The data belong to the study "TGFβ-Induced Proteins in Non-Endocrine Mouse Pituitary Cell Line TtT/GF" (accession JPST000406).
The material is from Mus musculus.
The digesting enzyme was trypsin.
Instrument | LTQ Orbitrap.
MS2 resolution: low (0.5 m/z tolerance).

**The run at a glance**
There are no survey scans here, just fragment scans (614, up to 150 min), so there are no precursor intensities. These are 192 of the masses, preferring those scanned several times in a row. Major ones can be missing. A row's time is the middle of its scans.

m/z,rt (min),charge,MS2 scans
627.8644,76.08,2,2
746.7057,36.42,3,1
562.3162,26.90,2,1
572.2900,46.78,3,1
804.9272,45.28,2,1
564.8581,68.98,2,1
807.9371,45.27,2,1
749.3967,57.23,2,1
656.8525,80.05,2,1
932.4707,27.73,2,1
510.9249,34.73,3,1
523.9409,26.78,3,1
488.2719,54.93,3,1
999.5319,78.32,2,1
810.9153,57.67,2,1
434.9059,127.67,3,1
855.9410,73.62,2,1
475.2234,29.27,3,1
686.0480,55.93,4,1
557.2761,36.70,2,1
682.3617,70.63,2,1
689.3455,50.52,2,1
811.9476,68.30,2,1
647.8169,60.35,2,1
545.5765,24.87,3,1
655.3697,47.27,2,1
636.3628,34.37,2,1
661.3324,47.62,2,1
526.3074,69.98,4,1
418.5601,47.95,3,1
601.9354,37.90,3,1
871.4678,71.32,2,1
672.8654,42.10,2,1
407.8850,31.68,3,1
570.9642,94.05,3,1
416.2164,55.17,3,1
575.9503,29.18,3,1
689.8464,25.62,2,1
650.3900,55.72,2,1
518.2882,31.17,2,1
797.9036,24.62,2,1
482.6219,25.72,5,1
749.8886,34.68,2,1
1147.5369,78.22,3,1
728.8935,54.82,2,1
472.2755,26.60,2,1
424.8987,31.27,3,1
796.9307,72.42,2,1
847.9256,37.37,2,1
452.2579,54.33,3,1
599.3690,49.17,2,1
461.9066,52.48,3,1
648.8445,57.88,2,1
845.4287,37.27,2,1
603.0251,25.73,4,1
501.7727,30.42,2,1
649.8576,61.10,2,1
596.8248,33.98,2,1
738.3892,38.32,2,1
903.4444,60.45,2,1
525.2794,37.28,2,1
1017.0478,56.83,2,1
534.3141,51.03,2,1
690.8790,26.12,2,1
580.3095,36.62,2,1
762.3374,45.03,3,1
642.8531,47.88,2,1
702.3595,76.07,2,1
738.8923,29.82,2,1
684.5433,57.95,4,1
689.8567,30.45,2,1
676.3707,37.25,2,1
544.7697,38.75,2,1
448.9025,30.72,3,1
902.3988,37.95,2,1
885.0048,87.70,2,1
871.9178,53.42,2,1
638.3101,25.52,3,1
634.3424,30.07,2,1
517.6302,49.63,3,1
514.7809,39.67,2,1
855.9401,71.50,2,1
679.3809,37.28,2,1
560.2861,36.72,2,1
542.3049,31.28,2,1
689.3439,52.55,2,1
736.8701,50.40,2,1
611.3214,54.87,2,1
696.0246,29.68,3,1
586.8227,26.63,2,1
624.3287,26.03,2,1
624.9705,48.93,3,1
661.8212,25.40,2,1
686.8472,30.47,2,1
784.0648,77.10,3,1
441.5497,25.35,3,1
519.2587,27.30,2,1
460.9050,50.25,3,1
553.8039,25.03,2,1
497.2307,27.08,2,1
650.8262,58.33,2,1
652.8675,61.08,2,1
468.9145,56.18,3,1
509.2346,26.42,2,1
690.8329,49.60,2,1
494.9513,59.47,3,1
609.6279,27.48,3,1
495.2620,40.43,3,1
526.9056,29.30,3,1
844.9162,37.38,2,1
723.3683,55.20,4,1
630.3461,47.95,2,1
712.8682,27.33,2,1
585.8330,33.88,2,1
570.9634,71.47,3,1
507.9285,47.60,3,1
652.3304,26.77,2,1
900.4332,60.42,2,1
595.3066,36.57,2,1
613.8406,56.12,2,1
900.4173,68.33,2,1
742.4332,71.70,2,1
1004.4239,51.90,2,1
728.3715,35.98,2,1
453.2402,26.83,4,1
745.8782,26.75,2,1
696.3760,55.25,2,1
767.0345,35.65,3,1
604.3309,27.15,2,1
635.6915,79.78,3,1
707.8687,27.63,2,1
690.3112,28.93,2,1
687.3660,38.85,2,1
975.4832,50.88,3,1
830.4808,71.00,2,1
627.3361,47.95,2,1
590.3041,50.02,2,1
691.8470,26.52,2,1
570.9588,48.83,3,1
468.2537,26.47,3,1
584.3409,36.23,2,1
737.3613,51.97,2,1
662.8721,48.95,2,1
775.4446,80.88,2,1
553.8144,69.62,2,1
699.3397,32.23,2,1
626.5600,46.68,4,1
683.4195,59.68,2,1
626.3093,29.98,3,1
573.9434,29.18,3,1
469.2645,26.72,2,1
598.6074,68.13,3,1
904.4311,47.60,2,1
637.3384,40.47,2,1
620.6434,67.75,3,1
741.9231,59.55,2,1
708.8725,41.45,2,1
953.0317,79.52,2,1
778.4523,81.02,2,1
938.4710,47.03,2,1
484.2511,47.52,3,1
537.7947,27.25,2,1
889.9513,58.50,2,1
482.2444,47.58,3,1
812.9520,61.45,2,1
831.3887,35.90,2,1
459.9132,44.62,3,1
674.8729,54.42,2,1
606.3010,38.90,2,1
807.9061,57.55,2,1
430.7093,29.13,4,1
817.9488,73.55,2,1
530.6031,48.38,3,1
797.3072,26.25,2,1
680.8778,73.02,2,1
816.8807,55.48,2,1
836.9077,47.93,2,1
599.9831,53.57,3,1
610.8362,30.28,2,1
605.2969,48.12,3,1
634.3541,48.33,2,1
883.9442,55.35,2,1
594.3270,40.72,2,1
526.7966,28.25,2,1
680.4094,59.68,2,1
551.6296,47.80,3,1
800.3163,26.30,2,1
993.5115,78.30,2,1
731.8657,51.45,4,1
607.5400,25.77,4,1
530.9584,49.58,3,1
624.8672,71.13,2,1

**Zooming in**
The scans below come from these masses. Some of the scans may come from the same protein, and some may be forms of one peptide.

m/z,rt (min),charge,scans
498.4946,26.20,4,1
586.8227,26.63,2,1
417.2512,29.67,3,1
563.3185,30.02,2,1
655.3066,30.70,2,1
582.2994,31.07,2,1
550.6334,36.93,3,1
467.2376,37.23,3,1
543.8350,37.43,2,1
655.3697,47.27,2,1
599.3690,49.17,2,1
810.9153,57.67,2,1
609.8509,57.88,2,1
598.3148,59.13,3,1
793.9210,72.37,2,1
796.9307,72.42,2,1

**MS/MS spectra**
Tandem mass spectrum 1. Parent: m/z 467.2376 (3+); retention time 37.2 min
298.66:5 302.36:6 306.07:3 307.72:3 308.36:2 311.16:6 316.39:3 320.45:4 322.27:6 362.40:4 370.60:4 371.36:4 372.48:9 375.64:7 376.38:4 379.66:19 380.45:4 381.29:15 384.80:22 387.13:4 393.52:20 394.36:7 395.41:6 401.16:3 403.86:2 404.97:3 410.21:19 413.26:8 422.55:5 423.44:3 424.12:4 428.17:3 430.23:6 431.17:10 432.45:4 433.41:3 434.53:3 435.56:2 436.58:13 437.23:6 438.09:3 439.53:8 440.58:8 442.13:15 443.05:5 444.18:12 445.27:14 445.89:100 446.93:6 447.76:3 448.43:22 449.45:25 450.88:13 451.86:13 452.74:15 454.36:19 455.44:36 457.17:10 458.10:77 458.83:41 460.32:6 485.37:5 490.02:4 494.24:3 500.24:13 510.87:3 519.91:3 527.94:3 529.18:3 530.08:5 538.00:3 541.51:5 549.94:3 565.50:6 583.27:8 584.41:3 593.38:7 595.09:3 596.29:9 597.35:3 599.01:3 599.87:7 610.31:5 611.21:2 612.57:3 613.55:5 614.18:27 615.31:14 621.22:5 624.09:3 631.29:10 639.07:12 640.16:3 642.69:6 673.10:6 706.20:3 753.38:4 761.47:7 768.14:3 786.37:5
Proposed sequence: GIHETTFNSIM[+15.9949]K[+6.0201], 99%
Fragment matches:
- y6²⁺, 381.29
- b7-H2O²⁺, 384.80
- b7²⁺, 393.52
- y11³⁺, 448.43
- b8²⁺, 450.88
- y4, 500.24
- y5-H2O, 596.29
- y5-H2O M+1, 597.35
- y5, 614.18
- b6, 639.07
- b6 M+1, 640.16

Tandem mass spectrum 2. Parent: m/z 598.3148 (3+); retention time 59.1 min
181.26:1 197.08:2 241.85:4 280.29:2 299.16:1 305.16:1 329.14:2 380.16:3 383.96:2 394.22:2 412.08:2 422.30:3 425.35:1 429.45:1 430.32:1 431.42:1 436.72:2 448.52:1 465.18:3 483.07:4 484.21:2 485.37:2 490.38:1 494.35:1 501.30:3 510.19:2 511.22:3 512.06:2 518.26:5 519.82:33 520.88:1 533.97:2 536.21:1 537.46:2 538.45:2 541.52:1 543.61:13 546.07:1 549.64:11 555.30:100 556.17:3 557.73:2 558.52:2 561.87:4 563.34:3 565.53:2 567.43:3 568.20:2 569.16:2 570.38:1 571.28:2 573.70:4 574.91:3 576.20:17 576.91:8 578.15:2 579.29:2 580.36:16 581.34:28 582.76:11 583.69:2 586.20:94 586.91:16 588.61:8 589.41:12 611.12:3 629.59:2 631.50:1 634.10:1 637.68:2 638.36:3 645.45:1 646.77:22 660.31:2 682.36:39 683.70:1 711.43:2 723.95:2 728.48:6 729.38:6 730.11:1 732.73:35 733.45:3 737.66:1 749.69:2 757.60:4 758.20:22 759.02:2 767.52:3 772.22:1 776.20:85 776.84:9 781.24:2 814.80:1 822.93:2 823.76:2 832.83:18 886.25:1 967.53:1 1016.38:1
Proposed sequence: GALSTAQEYLVTHPSGR[+6.0201], 99%
Fragment matches:
- b4, 329.14
- y4, 422.30
- b6, 501.30
- b11²⁺, 567.43
- y10²⁺, 582.76
- y11²⁺, 646.77
- y6, 660.31
- y12²⁺, 682.36
- y13²⁺, 732.73
- b8, 758.20
- b8 M+1, 759.02
- y14²⁺, 776.20
- y15²⁺, 832.83

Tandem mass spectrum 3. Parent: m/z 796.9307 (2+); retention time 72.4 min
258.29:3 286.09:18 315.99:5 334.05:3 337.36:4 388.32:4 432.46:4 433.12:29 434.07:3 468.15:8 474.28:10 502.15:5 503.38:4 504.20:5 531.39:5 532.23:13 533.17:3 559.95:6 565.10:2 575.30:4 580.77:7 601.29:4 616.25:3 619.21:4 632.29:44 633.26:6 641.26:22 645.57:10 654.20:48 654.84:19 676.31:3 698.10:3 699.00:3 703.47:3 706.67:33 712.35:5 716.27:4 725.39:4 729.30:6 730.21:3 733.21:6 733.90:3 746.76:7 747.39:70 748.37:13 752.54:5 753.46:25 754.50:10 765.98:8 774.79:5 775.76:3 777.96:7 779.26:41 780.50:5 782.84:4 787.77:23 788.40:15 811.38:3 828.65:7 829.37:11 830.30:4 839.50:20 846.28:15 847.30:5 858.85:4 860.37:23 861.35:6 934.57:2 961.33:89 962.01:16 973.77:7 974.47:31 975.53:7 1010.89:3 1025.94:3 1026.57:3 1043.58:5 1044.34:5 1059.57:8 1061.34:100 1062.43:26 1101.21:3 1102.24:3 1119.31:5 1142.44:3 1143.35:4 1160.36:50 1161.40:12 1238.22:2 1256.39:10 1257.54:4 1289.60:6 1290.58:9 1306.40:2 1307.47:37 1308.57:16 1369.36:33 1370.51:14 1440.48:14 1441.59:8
Proposed sequence: VWFVSNIDGTHIAK[+6.0201], 99%
Fragment matches:
- b2, 286.09
- b3, 433.12
- b3 M+1, 434.07
- y4, 474.28
- a4, 504.20
- b4, 532.23
- b4 M+1, 533.17
- y5, 575.30
- b5-H2O, 601.29
- b5, 619.21
- y6, 632.29
- y6 M+1, 633.26
- y12²⁺, 654.20
- b6-NH3, 716.27
- y7-H2O, 729.30
- b6, 733.21
- y7, 747.39
- y7 M+1, 748.37
- precursor-H2O²⁺, 787.77
- b7-NH3, 829.37
- b7-NH3 M+1, 830.30
- b7, 846.28
- b7 M+1, 847.30
- y8, 860.37
- y8 M+1, 861.35
- b8, 961.33
- y9, 974.47
- y9 M+1, 975.53
- y10-H2O, 1043.58
- y10, 1061.34
- y10 M+1, 1062.43
- b10, 1119.31
- y11-H2O, 1142.44
- y11, 1160.36
- y11 M+1, 1161.40
- b11, 1256.39
- b11 M+1, 1257.54
- y12-H2O, 1289.60
- y12-NH3, 1290.58
- y12, 1307.47
- y12 M+1, 1308.57
- b12, 1369.36
- b12 M+1, 1370.51
- b13, 1440.48
- b13 M+1, 1441.59

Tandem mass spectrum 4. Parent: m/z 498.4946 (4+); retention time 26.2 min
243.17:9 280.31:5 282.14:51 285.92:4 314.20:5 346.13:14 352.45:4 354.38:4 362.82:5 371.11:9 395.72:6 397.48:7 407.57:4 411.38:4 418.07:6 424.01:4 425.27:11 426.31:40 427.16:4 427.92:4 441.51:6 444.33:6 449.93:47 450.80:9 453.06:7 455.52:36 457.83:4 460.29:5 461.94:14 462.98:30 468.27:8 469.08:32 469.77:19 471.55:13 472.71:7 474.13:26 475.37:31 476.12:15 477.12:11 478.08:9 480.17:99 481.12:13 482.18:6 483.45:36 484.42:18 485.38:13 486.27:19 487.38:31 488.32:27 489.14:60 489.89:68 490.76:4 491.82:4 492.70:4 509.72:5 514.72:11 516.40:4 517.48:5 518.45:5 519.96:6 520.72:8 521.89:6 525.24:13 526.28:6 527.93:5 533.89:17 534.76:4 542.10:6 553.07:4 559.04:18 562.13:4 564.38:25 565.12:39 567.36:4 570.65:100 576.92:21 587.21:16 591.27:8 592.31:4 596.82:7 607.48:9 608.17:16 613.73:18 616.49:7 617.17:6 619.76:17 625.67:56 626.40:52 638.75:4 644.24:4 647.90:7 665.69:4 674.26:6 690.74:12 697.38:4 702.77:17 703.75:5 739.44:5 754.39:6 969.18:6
Proposed sequence: K[+6.0201]EWHGPPSQGPSYHDTR[+6.0201], 99%
Fragment matches:
- y2, 282.14
- b10³⁺ or b6²⁺, 371.11
- y13³⁺, 469.08
- y8²⁺, 469.77
- y14³⁺, 514.72
- y9²⁺, 533.89
- b4, 587.21
- y16³⁺, 619.76
- y11²⁺, 625.67
- b5, 644.24
- y5, 697.38
- y13²⁺, 702.77

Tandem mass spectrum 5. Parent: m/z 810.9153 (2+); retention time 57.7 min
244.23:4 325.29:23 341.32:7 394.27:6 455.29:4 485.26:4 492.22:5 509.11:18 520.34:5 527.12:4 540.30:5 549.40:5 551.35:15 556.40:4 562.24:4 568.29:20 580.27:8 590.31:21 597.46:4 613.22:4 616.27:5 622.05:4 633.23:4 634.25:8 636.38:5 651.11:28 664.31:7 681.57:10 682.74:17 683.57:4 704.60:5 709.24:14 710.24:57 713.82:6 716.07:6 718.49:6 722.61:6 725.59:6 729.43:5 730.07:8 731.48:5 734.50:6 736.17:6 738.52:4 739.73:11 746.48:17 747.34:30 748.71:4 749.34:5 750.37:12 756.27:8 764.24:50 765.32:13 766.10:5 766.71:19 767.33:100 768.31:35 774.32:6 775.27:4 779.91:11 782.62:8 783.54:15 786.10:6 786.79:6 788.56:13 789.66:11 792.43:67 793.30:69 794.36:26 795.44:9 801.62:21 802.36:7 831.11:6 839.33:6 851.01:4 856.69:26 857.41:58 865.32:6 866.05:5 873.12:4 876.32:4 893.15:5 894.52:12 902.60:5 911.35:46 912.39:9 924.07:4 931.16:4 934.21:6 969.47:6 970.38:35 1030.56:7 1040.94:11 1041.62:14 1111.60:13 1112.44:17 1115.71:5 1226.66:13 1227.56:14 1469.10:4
Proposed sequence: M[+15.9949]DDSSVLEATR[+6.0201]VNR[+6.0201], 90%
Fragment matches:
- y3, 394.27
- y4, 556.40
- b6-H2O, 633.23
- b6, 651.11
- b7, 764.24
- b7 M+1, 765.32
- precursor-H2O²⁺, 801.62
- y7-H2O, 839.33
- y7, 857.41
- a8, 865.32
- b8, 893.15
- y8, 970.38
- y11-NH3, 1226.66
- b11, 1227.56

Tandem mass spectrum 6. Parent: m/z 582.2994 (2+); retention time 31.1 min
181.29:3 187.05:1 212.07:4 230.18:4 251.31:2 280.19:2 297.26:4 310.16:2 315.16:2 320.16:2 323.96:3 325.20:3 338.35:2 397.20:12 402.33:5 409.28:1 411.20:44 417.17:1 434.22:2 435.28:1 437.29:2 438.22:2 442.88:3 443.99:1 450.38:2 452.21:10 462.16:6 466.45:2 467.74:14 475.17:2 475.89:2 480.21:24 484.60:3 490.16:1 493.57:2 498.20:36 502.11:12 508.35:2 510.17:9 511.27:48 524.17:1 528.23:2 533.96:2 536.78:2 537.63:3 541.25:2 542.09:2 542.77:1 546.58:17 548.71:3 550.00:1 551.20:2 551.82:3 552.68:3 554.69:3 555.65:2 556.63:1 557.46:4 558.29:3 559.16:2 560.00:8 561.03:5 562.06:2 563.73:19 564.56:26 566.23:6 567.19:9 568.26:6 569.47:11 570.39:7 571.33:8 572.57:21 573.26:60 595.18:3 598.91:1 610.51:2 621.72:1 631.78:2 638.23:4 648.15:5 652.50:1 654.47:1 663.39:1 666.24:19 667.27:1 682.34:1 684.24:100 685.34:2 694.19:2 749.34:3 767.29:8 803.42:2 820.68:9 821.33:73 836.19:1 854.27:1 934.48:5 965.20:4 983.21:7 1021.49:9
Proposed sequence: AASLHWTSER[+6.0201], 99%
Fragment matches:
- b3-H2O, 212.07
- b3, 230.18
- a4, 315.16
- b4-H2O, 325.20
- y3, 397.20
- y6²⁺, 411.20
- a5, 452.21
- b5-H2O, 462.16
- y7²⁺, 467.74
- b5, 480.21
- y4, 498.20
- y8²⁺, 511.27
- y9²⁺, 546.58
- precursor-H2O²⁺, 573.26
- a6, 638.23
- b6, 666.24
- y5, 684.24
- y5 M+1, 685.34
- b7-H2O, 749.34
- b7, 767.29
- y6-H2O, 803.42
- y6, 821.33
- y7, 934.48
- y8, 1021.49

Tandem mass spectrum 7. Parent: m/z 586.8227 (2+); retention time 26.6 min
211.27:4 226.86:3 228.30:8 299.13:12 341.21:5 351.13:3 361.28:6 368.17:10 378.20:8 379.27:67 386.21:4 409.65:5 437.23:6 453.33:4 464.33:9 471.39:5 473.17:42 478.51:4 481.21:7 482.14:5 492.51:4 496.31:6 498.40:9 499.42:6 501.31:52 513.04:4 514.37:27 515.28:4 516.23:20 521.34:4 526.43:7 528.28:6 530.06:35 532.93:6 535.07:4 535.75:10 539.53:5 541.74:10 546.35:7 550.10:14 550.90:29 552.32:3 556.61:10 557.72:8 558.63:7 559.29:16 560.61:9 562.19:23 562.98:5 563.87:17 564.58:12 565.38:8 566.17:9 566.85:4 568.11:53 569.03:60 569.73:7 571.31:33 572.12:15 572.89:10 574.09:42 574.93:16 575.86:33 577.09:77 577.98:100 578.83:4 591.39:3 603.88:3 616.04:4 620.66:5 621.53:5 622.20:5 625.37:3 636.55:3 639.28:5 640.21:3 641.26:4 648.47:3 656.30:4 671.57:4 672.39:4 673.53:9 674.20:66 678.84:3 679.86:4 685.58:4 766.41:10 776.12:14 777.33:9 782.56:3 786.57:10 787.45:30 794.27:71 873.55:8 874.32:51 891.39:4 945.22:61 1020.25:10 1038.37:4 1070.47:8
Proposed sequence: LNASLSAHPEK[+6.0201], 99%
Fragment matches:
- b3, 299.13
- b4-H2O, 368.17
- y3, 379.27
- b4, 386.21
- y9²⁺, 473.17
- b5-H2O, 481.21
- y4, 516.23
- y10²⁺, 530.06
- b6-H2O, 568.11
- precursor-H2O²⁺, 577.98
- b7-H2O, 639.28
- y6-H2O, 656.30
- y6, 674.20
- y7, 787.45
- b8, 794.27
- y8, 874.32
- b9, 891.39
- y9, 945.22
- b10, 1020.25

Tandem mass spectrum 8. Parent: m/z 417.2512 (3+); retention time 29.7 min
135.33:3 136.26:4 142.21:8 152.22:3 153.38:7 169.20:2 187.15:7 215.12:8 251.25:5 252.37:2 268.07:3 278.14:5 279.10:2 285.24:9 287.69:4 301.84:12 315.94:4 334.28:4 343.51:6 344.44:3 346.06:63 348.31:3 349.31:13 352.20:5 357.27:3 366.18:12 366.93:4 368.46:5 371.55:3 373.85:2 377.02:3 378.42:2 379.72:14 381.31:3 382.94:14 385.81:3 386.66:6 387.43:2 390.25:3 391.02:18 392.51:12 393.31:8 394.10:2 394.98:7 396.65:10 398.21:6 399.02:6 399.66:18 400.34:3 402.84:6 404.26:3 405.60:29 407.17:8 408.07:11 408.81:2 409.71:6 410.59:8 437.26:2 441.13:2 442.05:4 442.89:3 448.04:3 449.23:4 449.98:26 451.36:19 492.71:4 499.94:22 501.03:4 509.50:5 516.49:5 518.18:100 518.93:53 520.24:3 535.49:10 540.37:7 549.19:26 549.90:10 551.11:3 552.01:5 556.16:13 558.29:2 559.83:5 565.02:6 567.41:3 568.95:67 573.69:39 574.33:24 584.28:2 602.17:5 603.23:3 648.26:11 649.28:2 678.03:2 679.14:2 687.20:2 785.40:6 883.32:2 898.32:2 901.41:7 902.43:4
Proposed sequence: LTHLHEGLPVK[+6.0201], 99%
Fragment matches:
- b2, 215.12
- b5²⁺, 301.84
- y9³⁺, 346.06
- y3, 349.31
- b3, 352.20
- b6²⁺, 366.18
- y10³⁺, 379.72
- y8²⁺, 449.98
- b8²⁺, 451.36
- b9²⁺, 499.94
- y9²⁺, 518.18
- b10²⁺, 549.19
- y10²⁺, 568.95
- b5, 602.17
- y6, 648.26
- y6 M+1, 649.28
- y7, 785.40
- b8, 901.41
- b8 M+1, 902.43

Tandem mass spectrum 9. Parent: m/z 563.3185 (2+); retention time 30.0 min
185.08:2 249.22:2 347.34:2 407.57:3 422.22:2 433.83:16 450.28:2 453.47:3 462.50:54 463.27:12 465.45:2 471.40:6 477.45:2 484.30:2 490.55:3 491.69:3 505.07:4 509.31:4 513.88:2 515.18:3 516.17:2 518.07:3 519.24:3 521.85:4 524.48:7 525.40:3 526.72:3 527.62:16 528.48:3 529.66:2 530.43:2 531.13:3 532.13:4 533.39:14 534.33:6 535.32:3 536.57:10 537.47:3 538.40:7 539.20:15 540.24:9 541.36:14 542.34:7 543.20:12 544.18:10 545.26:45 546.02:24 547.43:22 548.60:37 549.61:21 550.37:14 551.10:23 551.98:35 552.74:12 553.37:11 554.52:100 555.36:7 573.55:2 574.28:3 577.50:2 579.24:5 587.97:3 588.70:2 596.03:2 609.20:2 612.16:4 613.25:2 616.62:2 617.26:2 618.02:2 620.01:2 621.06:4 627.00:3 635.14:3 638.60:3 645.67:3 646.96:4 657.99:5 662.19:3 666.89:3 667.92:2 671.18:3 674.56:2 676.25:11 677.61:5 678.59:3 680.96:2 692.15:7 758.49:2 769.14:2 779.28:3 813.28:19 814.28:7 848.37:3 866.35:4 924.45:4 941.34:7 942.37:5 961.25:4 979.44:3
Proposed sequence: AIQHEISSLK, 99%
Fragment matches:
- b2, 185.08
- a4, 422.22
- b8²⁺ or y4, 433.83
- y9²⁺, 527.62
- y5, 547.43
- a5, 551.10
- precursor-H2O²⁺, 554.52
- b5, 579.24
- y6, 676.25
- b6, 692.15
- b7, 779.28
- y7, 813.28
- y7 M+1, 814.28
- b8-H2O, 848.37
- b8, 866.35
- y8, 941.34
- y8 M+1, 942.37
- b9, 979.44

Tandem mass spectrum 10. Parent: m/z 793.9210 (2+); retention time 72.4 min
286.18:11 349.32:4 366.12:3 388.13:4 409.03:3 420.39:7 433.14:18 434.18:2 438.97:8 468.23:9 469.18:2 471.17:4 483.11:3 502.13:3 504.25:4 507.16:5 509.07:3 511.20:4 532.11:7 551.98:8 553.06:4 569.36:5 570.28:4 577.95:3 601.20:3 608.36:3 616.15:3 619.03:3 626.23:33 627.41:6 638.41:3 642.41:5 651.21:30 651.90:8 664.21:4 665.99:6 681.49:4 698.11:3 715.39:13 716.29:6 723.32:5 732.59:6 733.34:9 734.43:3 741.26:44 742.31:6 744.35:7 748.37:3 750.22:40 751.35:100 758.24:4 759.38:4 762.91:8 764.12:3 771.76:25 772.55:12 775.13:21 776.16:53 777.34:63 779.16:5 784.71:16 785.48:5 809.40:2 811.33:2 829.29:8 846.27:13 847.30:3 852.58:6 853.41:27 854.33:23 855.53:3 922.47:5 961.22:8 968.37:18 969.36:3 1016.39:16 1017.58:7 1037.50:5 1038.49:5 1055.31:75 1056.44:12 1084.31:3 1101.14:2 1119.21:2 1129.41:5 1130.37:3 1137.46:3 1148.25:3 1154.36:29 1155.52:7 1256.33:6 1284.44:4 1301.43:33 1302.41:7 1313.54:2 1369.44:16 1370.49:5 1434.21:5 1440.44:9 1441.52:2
Relative to scan 3, this peptide measures about 6.02 Da lighter. Recurring here: that scan's b3, b4, b6, b7, b8, b11, b12 and b13. Shifted by that mass: that scan's y4 to 468.23, y6 to 626.23, y7 to 741.26, y9 to 968.37, y10 to 1055.31.
Proposed sequence: VWFVSNIDGTHIAK, 99%
Fragment matches:
- b2, 286.18
- b3, 433.14
- b3 M+1, 434.18
- y4, 468.23
- y4 M+1, 469.18
- a4, 504.25
- b4, 532.11
- b5-H2O, 601.20
- y6, 626.23
- y6 M+1, 627.41
- y12²⁺, 651.21
- b6-H2O, 715.39
- y7-H2O, 723.32
- b6, 733.34
- b6 M+1, 734.43
- y7, 741.26
- y7 M+1, 742.31
- precursor-H2O²⁺, 784.71
- b7-NH3, 829.29
- b7, 846.27
- b7 M+1, 847.30
- b8, 961.22
- y9, 968.37
- y9 M+1, 969.36
- y10-H2O, 1037.50
- y10, 1055.31
- y10 M+1, 1056.44
- y11-NH3, 1137.46
- y11, 1154.36
- y11 M+1, 1155.52
- b11, 1256.33
- y12, 1301.43
- y12 M+1, 1302.41
- b12, 1369.44
- b12 M+1, 1370.49
- b13, 1440.44
- b13 M+1, 1441.52

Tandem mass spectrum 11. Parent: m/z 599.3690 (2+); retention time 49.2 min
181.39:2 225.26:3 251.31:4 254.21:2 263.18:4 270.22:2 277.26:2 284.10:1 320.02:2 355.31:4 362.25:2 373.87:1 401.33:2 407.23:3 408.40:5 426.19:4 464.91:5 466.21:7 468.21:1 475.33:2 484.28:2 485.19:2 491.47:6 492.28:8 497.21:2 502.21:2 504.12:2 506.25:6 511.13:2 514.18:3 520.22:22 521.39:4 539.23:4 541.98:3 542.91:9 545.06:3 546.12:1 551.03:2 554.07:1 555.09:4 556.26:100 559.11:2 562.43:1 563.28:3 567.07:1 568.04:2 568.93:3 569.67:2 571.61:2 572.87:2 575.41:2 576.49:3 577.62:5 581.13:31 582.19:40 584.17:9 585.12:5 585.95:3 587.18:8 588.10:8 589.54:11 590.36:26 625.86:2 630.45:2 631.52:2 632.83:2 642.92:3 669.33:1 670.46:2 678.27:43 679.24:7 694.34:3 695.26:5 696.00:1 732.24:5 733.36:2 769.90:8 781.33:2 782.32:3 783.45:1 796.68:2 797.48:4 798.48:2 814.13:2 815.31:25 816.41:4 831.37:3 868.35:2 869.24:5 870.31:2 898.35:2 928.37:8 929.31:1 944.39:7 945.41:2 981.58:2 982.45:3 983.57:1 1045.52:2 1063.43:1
Proposed sequence: LGVLHPDVITK[+6.0201], 99%
Fragment matches:
- y4, 466.21
- b5, 520.22
- b5 M+1, 521.39
- y10²⁺, 542.91
- y5-H2O, 563.28
- y5, 581.13
- precursor-H2O²⁺, 590.36
- y6, 678.27
- y6 M+1, 679.24
- b7, 732.24
- b7 M+1, 733.36
- y7, 815.31
- y7 M+1, 816.41
- b8, 831.37
- y8, 928.37
- y8 M+1, 929.31
- b9, 944.39
- b9 M+1, 945.41
- b10, 1045.52

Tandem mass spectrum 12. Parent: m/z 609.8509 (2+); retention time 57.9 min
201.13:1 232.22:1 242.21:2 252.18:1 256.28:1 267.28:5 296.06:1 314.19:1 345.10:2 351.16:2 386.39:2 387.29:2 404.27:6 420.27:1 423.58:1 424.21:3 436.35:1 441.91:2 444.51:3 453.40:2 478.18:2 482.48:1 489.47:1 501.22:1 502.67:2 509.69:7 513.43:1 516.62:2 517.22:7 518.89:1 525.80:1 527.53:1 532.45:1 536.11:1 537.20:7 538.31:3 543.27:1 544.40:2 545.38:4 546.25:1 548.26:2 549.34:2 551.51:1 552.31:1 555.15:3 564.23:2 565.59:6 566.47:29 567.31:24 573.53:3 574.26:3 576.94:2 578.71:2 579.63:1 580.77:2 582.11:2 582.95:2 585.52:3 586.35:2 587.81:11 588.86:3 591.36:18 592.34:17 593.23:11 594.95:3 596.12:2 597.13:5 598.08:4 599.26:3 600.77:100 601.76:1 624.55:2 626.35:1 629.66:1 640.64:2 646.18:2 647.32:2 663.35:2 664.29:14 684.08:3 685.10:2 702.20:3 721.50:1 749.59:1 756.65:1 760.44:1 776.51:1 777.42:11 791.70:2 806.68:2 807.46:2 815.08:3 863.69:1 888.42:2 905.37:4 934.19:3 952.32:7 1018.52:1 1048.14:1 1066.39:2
Proposed sequence: EALQLFIHNK[+6.0201], 99%
Fragment matches:
- y2, 267.28
- y3, 404.27
- b4-H2O, 424.21
- y8²⁺, 509.69
- y4, 517.22
- b5-H2O, 537.20
- y9²⁺, 545.38
- b5, 555.15
- precursor-H2O²⁺, 600.77
- y5, 664.29
- b6, 702.20
- y6, 777.42
- y7, 905.37
- b8, 952.32
- b9, 1066.39

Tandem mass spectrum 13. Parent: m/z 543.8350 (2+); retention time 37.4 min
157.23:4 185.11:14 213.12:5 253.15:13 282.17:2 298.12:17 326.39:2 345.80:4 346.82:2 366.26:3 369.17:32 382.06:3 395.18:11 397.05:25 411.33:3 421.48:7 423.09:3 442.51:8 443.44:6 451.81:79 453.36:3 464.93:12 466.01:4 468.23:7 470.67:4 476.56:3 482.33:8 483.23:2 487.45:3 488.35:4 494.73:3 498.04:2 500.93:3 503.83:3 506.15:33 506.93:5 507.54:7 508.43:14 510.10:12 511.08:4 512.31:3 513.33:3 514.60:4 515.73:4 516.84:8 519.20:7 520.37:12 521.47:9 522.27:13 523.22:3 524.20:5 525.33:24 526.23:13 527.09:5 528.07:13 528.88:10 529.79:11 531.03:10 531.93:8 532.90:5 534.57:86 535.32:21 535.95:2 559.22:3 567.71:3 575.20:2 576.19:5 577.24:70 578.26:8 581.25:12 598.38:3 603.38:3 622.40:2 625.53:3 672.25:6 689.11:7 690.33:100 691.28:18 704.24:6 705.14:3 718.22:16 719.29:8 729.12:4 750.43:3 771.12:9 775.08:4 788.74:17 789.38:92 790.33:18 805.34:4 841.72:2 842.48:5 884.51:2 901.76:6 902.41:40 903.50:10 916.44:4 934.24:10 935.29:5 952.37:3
Proposed sequence: ALIVLAHSEK[+6.0201], 99%
Fragment matches:
- b2, 185.11
- y2, 282.17
- b3, 298.12
- y3, 369.17
- y7²⁺, 395.18
- b4, 397.05
- y8²⁺, 451.81
- y4, 506.15
- y9²⁺, 508.43
- precursor-H2O²⁺, 534.57
- y5-H2O, 559.22
- y5, 577.24
- y5 M+1, 578.26
- b6, 581.25
- y6-H2O, 672.25
- y6, 690.33
- y6 M+1, 691.28
- b7, 718.22
- b7 M+1, 719.29
- y7, 789.38
- y7 M+1, 790.33
- b8, 805.34
- y8-H2O, 884.51
- y8, 902.41
- y8 M+1, 903.50
- b9-H2O, 916.44

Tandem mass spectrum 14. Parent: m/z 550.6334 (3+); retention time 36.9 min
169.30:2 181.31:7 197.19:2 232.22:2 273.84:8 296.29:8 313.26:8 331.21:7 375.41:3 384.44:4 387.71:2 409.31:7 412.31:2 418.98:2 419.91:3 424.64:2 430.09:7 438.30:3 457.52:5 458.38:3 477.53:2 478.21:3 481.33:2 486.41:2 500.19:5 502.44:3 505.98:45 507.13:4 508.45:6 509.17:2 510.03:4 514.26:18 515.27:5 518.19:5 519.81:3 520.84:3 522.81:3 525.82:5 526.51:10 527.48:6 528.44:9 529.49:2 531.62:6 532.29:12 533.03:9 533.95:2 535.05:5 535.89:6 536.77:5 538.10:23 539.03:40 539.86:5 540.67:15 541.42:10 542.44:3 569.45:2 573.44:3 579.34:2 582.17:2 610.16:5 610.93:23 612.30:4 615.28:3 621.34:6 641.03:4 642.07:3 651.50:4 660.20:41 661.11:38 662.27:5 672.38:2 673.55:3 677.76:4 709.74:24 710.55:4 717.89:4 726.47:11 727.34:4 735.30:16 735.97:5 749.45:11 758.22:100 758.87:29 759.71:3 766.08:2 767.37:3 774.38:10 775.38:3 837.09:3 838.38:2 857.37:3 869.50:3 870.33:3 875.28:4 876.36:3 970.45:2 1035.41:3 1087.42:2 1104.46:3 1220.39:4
Proposed sequence: K[+6.0201]PVVGQC[+57.0215]TIDHLDR[+6.0201], 99%
Fragment matches:
- b2, 232.22
- y4²⁺, 273.84
- b3-H2O, 313.26
- y3, 409.31
- b4-H2O, 412.31
- y13³⁺, 505.98
- y10²⁺, 610.93
- b6, 615.28
- y11²⁺, 660.20
- y12²⁺, 709.74
- b13-H2O²⁺, 726.47
- b13²⁺, 735.30
- y13-H2O²⁺, 749.45
- y13²⁺, 758.22
- y6, 774.38
- y8, 1035.41
- b10, 1104.46
- y10, 1220.39

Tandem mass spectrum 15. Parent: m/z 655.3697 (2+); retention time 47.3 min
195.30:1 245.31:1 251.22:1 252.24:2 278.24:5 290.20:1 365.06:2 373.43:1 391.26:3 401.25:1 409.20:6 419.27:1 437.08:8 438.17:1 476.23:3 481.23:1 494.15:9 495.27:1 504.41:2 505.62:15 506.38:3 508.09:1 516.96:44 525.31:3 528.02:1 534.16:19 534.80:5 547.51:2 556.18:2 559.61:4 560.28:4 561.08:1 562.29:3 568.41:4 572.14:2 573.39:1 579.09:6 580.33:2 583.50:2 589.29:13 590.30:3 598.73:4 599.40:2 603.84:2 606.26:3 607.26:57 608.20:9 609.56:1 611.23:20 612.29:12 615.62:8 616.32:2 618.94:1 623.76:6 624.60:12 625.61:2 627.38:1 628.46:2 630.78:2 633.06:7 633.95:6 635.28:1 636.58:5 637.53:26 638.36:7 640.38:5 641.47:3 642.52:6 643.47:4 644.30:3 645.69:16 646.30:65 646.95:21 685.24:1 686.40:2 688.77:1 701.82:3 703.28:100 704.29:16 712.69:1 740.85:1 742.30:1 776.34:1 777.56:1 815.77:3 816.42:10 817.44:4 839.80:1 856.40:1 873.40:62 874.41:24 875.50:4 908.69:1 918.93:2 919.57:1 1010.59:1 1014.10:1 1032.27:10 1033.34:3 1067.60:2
Proposed sequence: LEGHGLPTNLPR[+6.0201], 99%
Fragment matches:
- y2, 278.24
- y3, 391.26
- b4, 437.08
- b4 M+1, 438.17
- b5-H2O, 476.23
- b5, 494.15
- b5 M+1, 495.27
- y9²⁺, 505.62
- b10²⁺, 516.96
- y10²⁺, 534.16
- y5-NH3 or b6-H2O, 589.29
- y11²⁺, 598.73
- y5, 606.26
- b6, 607.26
- b6 M+1, 608.20
- precursor-H2O²⁺, 646.30
- y6, 703.28
- y7, 816.42
- y7 M+1, 817.44
- y8, 873.40
- y8 M+1, 874.41

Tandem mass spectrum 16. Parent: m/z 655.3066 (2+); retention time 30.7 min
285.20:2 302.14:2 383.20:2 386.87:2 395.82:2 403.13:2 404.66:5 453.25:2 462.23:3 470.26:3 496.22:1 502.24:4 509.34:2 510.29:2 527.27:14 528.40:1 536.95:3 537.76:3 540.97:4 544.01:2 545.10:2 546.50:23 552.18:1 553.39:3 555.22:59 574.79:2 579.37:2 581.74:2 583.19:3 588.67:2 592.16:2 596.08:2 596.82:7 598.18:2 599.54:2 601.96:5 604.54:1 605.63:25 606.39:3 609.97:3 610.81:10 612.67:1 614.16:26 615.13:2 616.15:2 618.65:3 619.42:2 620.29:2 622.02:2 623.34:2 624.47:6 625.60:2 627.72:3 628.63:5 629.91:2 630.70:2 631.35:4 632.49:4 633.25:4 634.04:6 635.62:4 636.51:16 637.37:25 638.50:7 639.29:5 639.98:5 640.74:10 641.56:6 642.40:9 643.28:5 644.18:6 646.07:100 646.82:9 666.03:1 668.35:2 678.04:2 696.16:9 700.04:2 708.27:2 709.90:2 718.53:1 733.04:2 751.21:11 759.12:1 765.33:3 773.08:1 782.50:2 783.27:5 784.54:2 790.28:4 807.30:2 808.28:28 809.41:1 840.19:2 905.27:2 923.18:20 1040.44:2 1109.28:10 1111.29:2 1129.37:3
Proposed sequence: VTWDGHSGSMAR[+6.0201], 99%
Fragment matches:
- y8²⁺, 404.66
- y4, 470.26
- b4, 502.24
- y5, 527.27
- y5 M+1, 528.40
- y10²⁺, 555.22
- y11²⁺, 605.63
- y6, 614.16
- y6 M+1, 615.13
- precursor-H2O²⁺, 646.07
- b6, 696.16
- y7, 751.21
- b7, 783.27
- y8-H2O, 790.28
- y8, 808.28
- y8 M+1, 809.41
- y9, 923.18
- y10, 1109.28
- b11, 1129.37

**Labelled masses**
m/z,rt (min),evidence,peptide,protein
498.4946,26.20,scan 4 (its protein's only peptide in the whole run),K[+6.0201]EWHGPPSQGPSYHDTR[+6.0201],Sltm (rests on one peptide)
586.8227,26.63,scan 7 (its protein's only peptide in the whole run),LNASLSAHPEK[+6.0201],Klhdc4 (rests on one peptide)
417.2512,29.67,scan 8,LTHLHEGLPVK[+6.0201],Plod2
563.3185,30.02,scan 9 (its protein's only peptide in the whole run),AIQHEISSLK,Plec (rests on one peptide)
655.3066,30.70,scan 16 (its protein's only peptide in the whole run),VTWDGHSGSMAR[+6.0201],Sf3a1 (rests on one peptide)
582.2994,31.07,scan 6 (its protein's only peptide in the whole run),AASLHWTSER[+6.0201],Sdhd (rests on one peptide)
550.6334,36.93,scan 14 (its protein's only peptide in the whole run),K[+6.0201]PVVGQC[+57.0215]TIDHLDR[+6.0201],Myof (rests on one peptide)
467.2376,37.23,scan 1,GIHETTFNSIM[+15.9949]K[+6.0201],Actg1 (or a close relative)
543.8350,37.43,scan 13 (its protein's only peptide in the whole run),ALIVLAHSEK[+6.0201],Nqo1 (rests on one peptide)
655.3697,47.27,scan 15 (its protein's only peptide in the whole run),LEGHGLPTNLPR[+6.0201],Ehd2 (rests on one peptide)
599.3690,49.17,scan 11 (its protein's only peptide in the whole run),LGVLHPDVITK[+6.0201],Farsb (rests on one peptide)
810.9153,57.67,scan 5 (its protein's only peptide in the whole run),M[+15.9949]DDSSVLEATR[+6.0201]VNR[+6.0201],Pakap (rests on one peptide)
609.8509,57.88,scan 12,EALQLFIHNK[+6.0201],Plod2
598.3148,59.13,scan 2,GALSTAQEYLVTHPSGR[+6.0201],Avil
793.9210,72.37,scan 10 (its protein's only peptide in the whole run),VWFVSNIDGTHIAK,Gpi (rests on one peptide)
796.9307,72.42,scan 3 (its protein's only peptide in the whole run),VWFVSNIDGTHIAK[+6.0201],Gpi (rests on one peptide)

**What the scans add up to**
- Scans 8 and 12: 2 peptides of Procollagen-lysine,2-oxoglutarate 5-dioxygenase 2 (Plod2, Q9R0B9). These scans cover residues 326-335 and 714-724 of its 737 residues.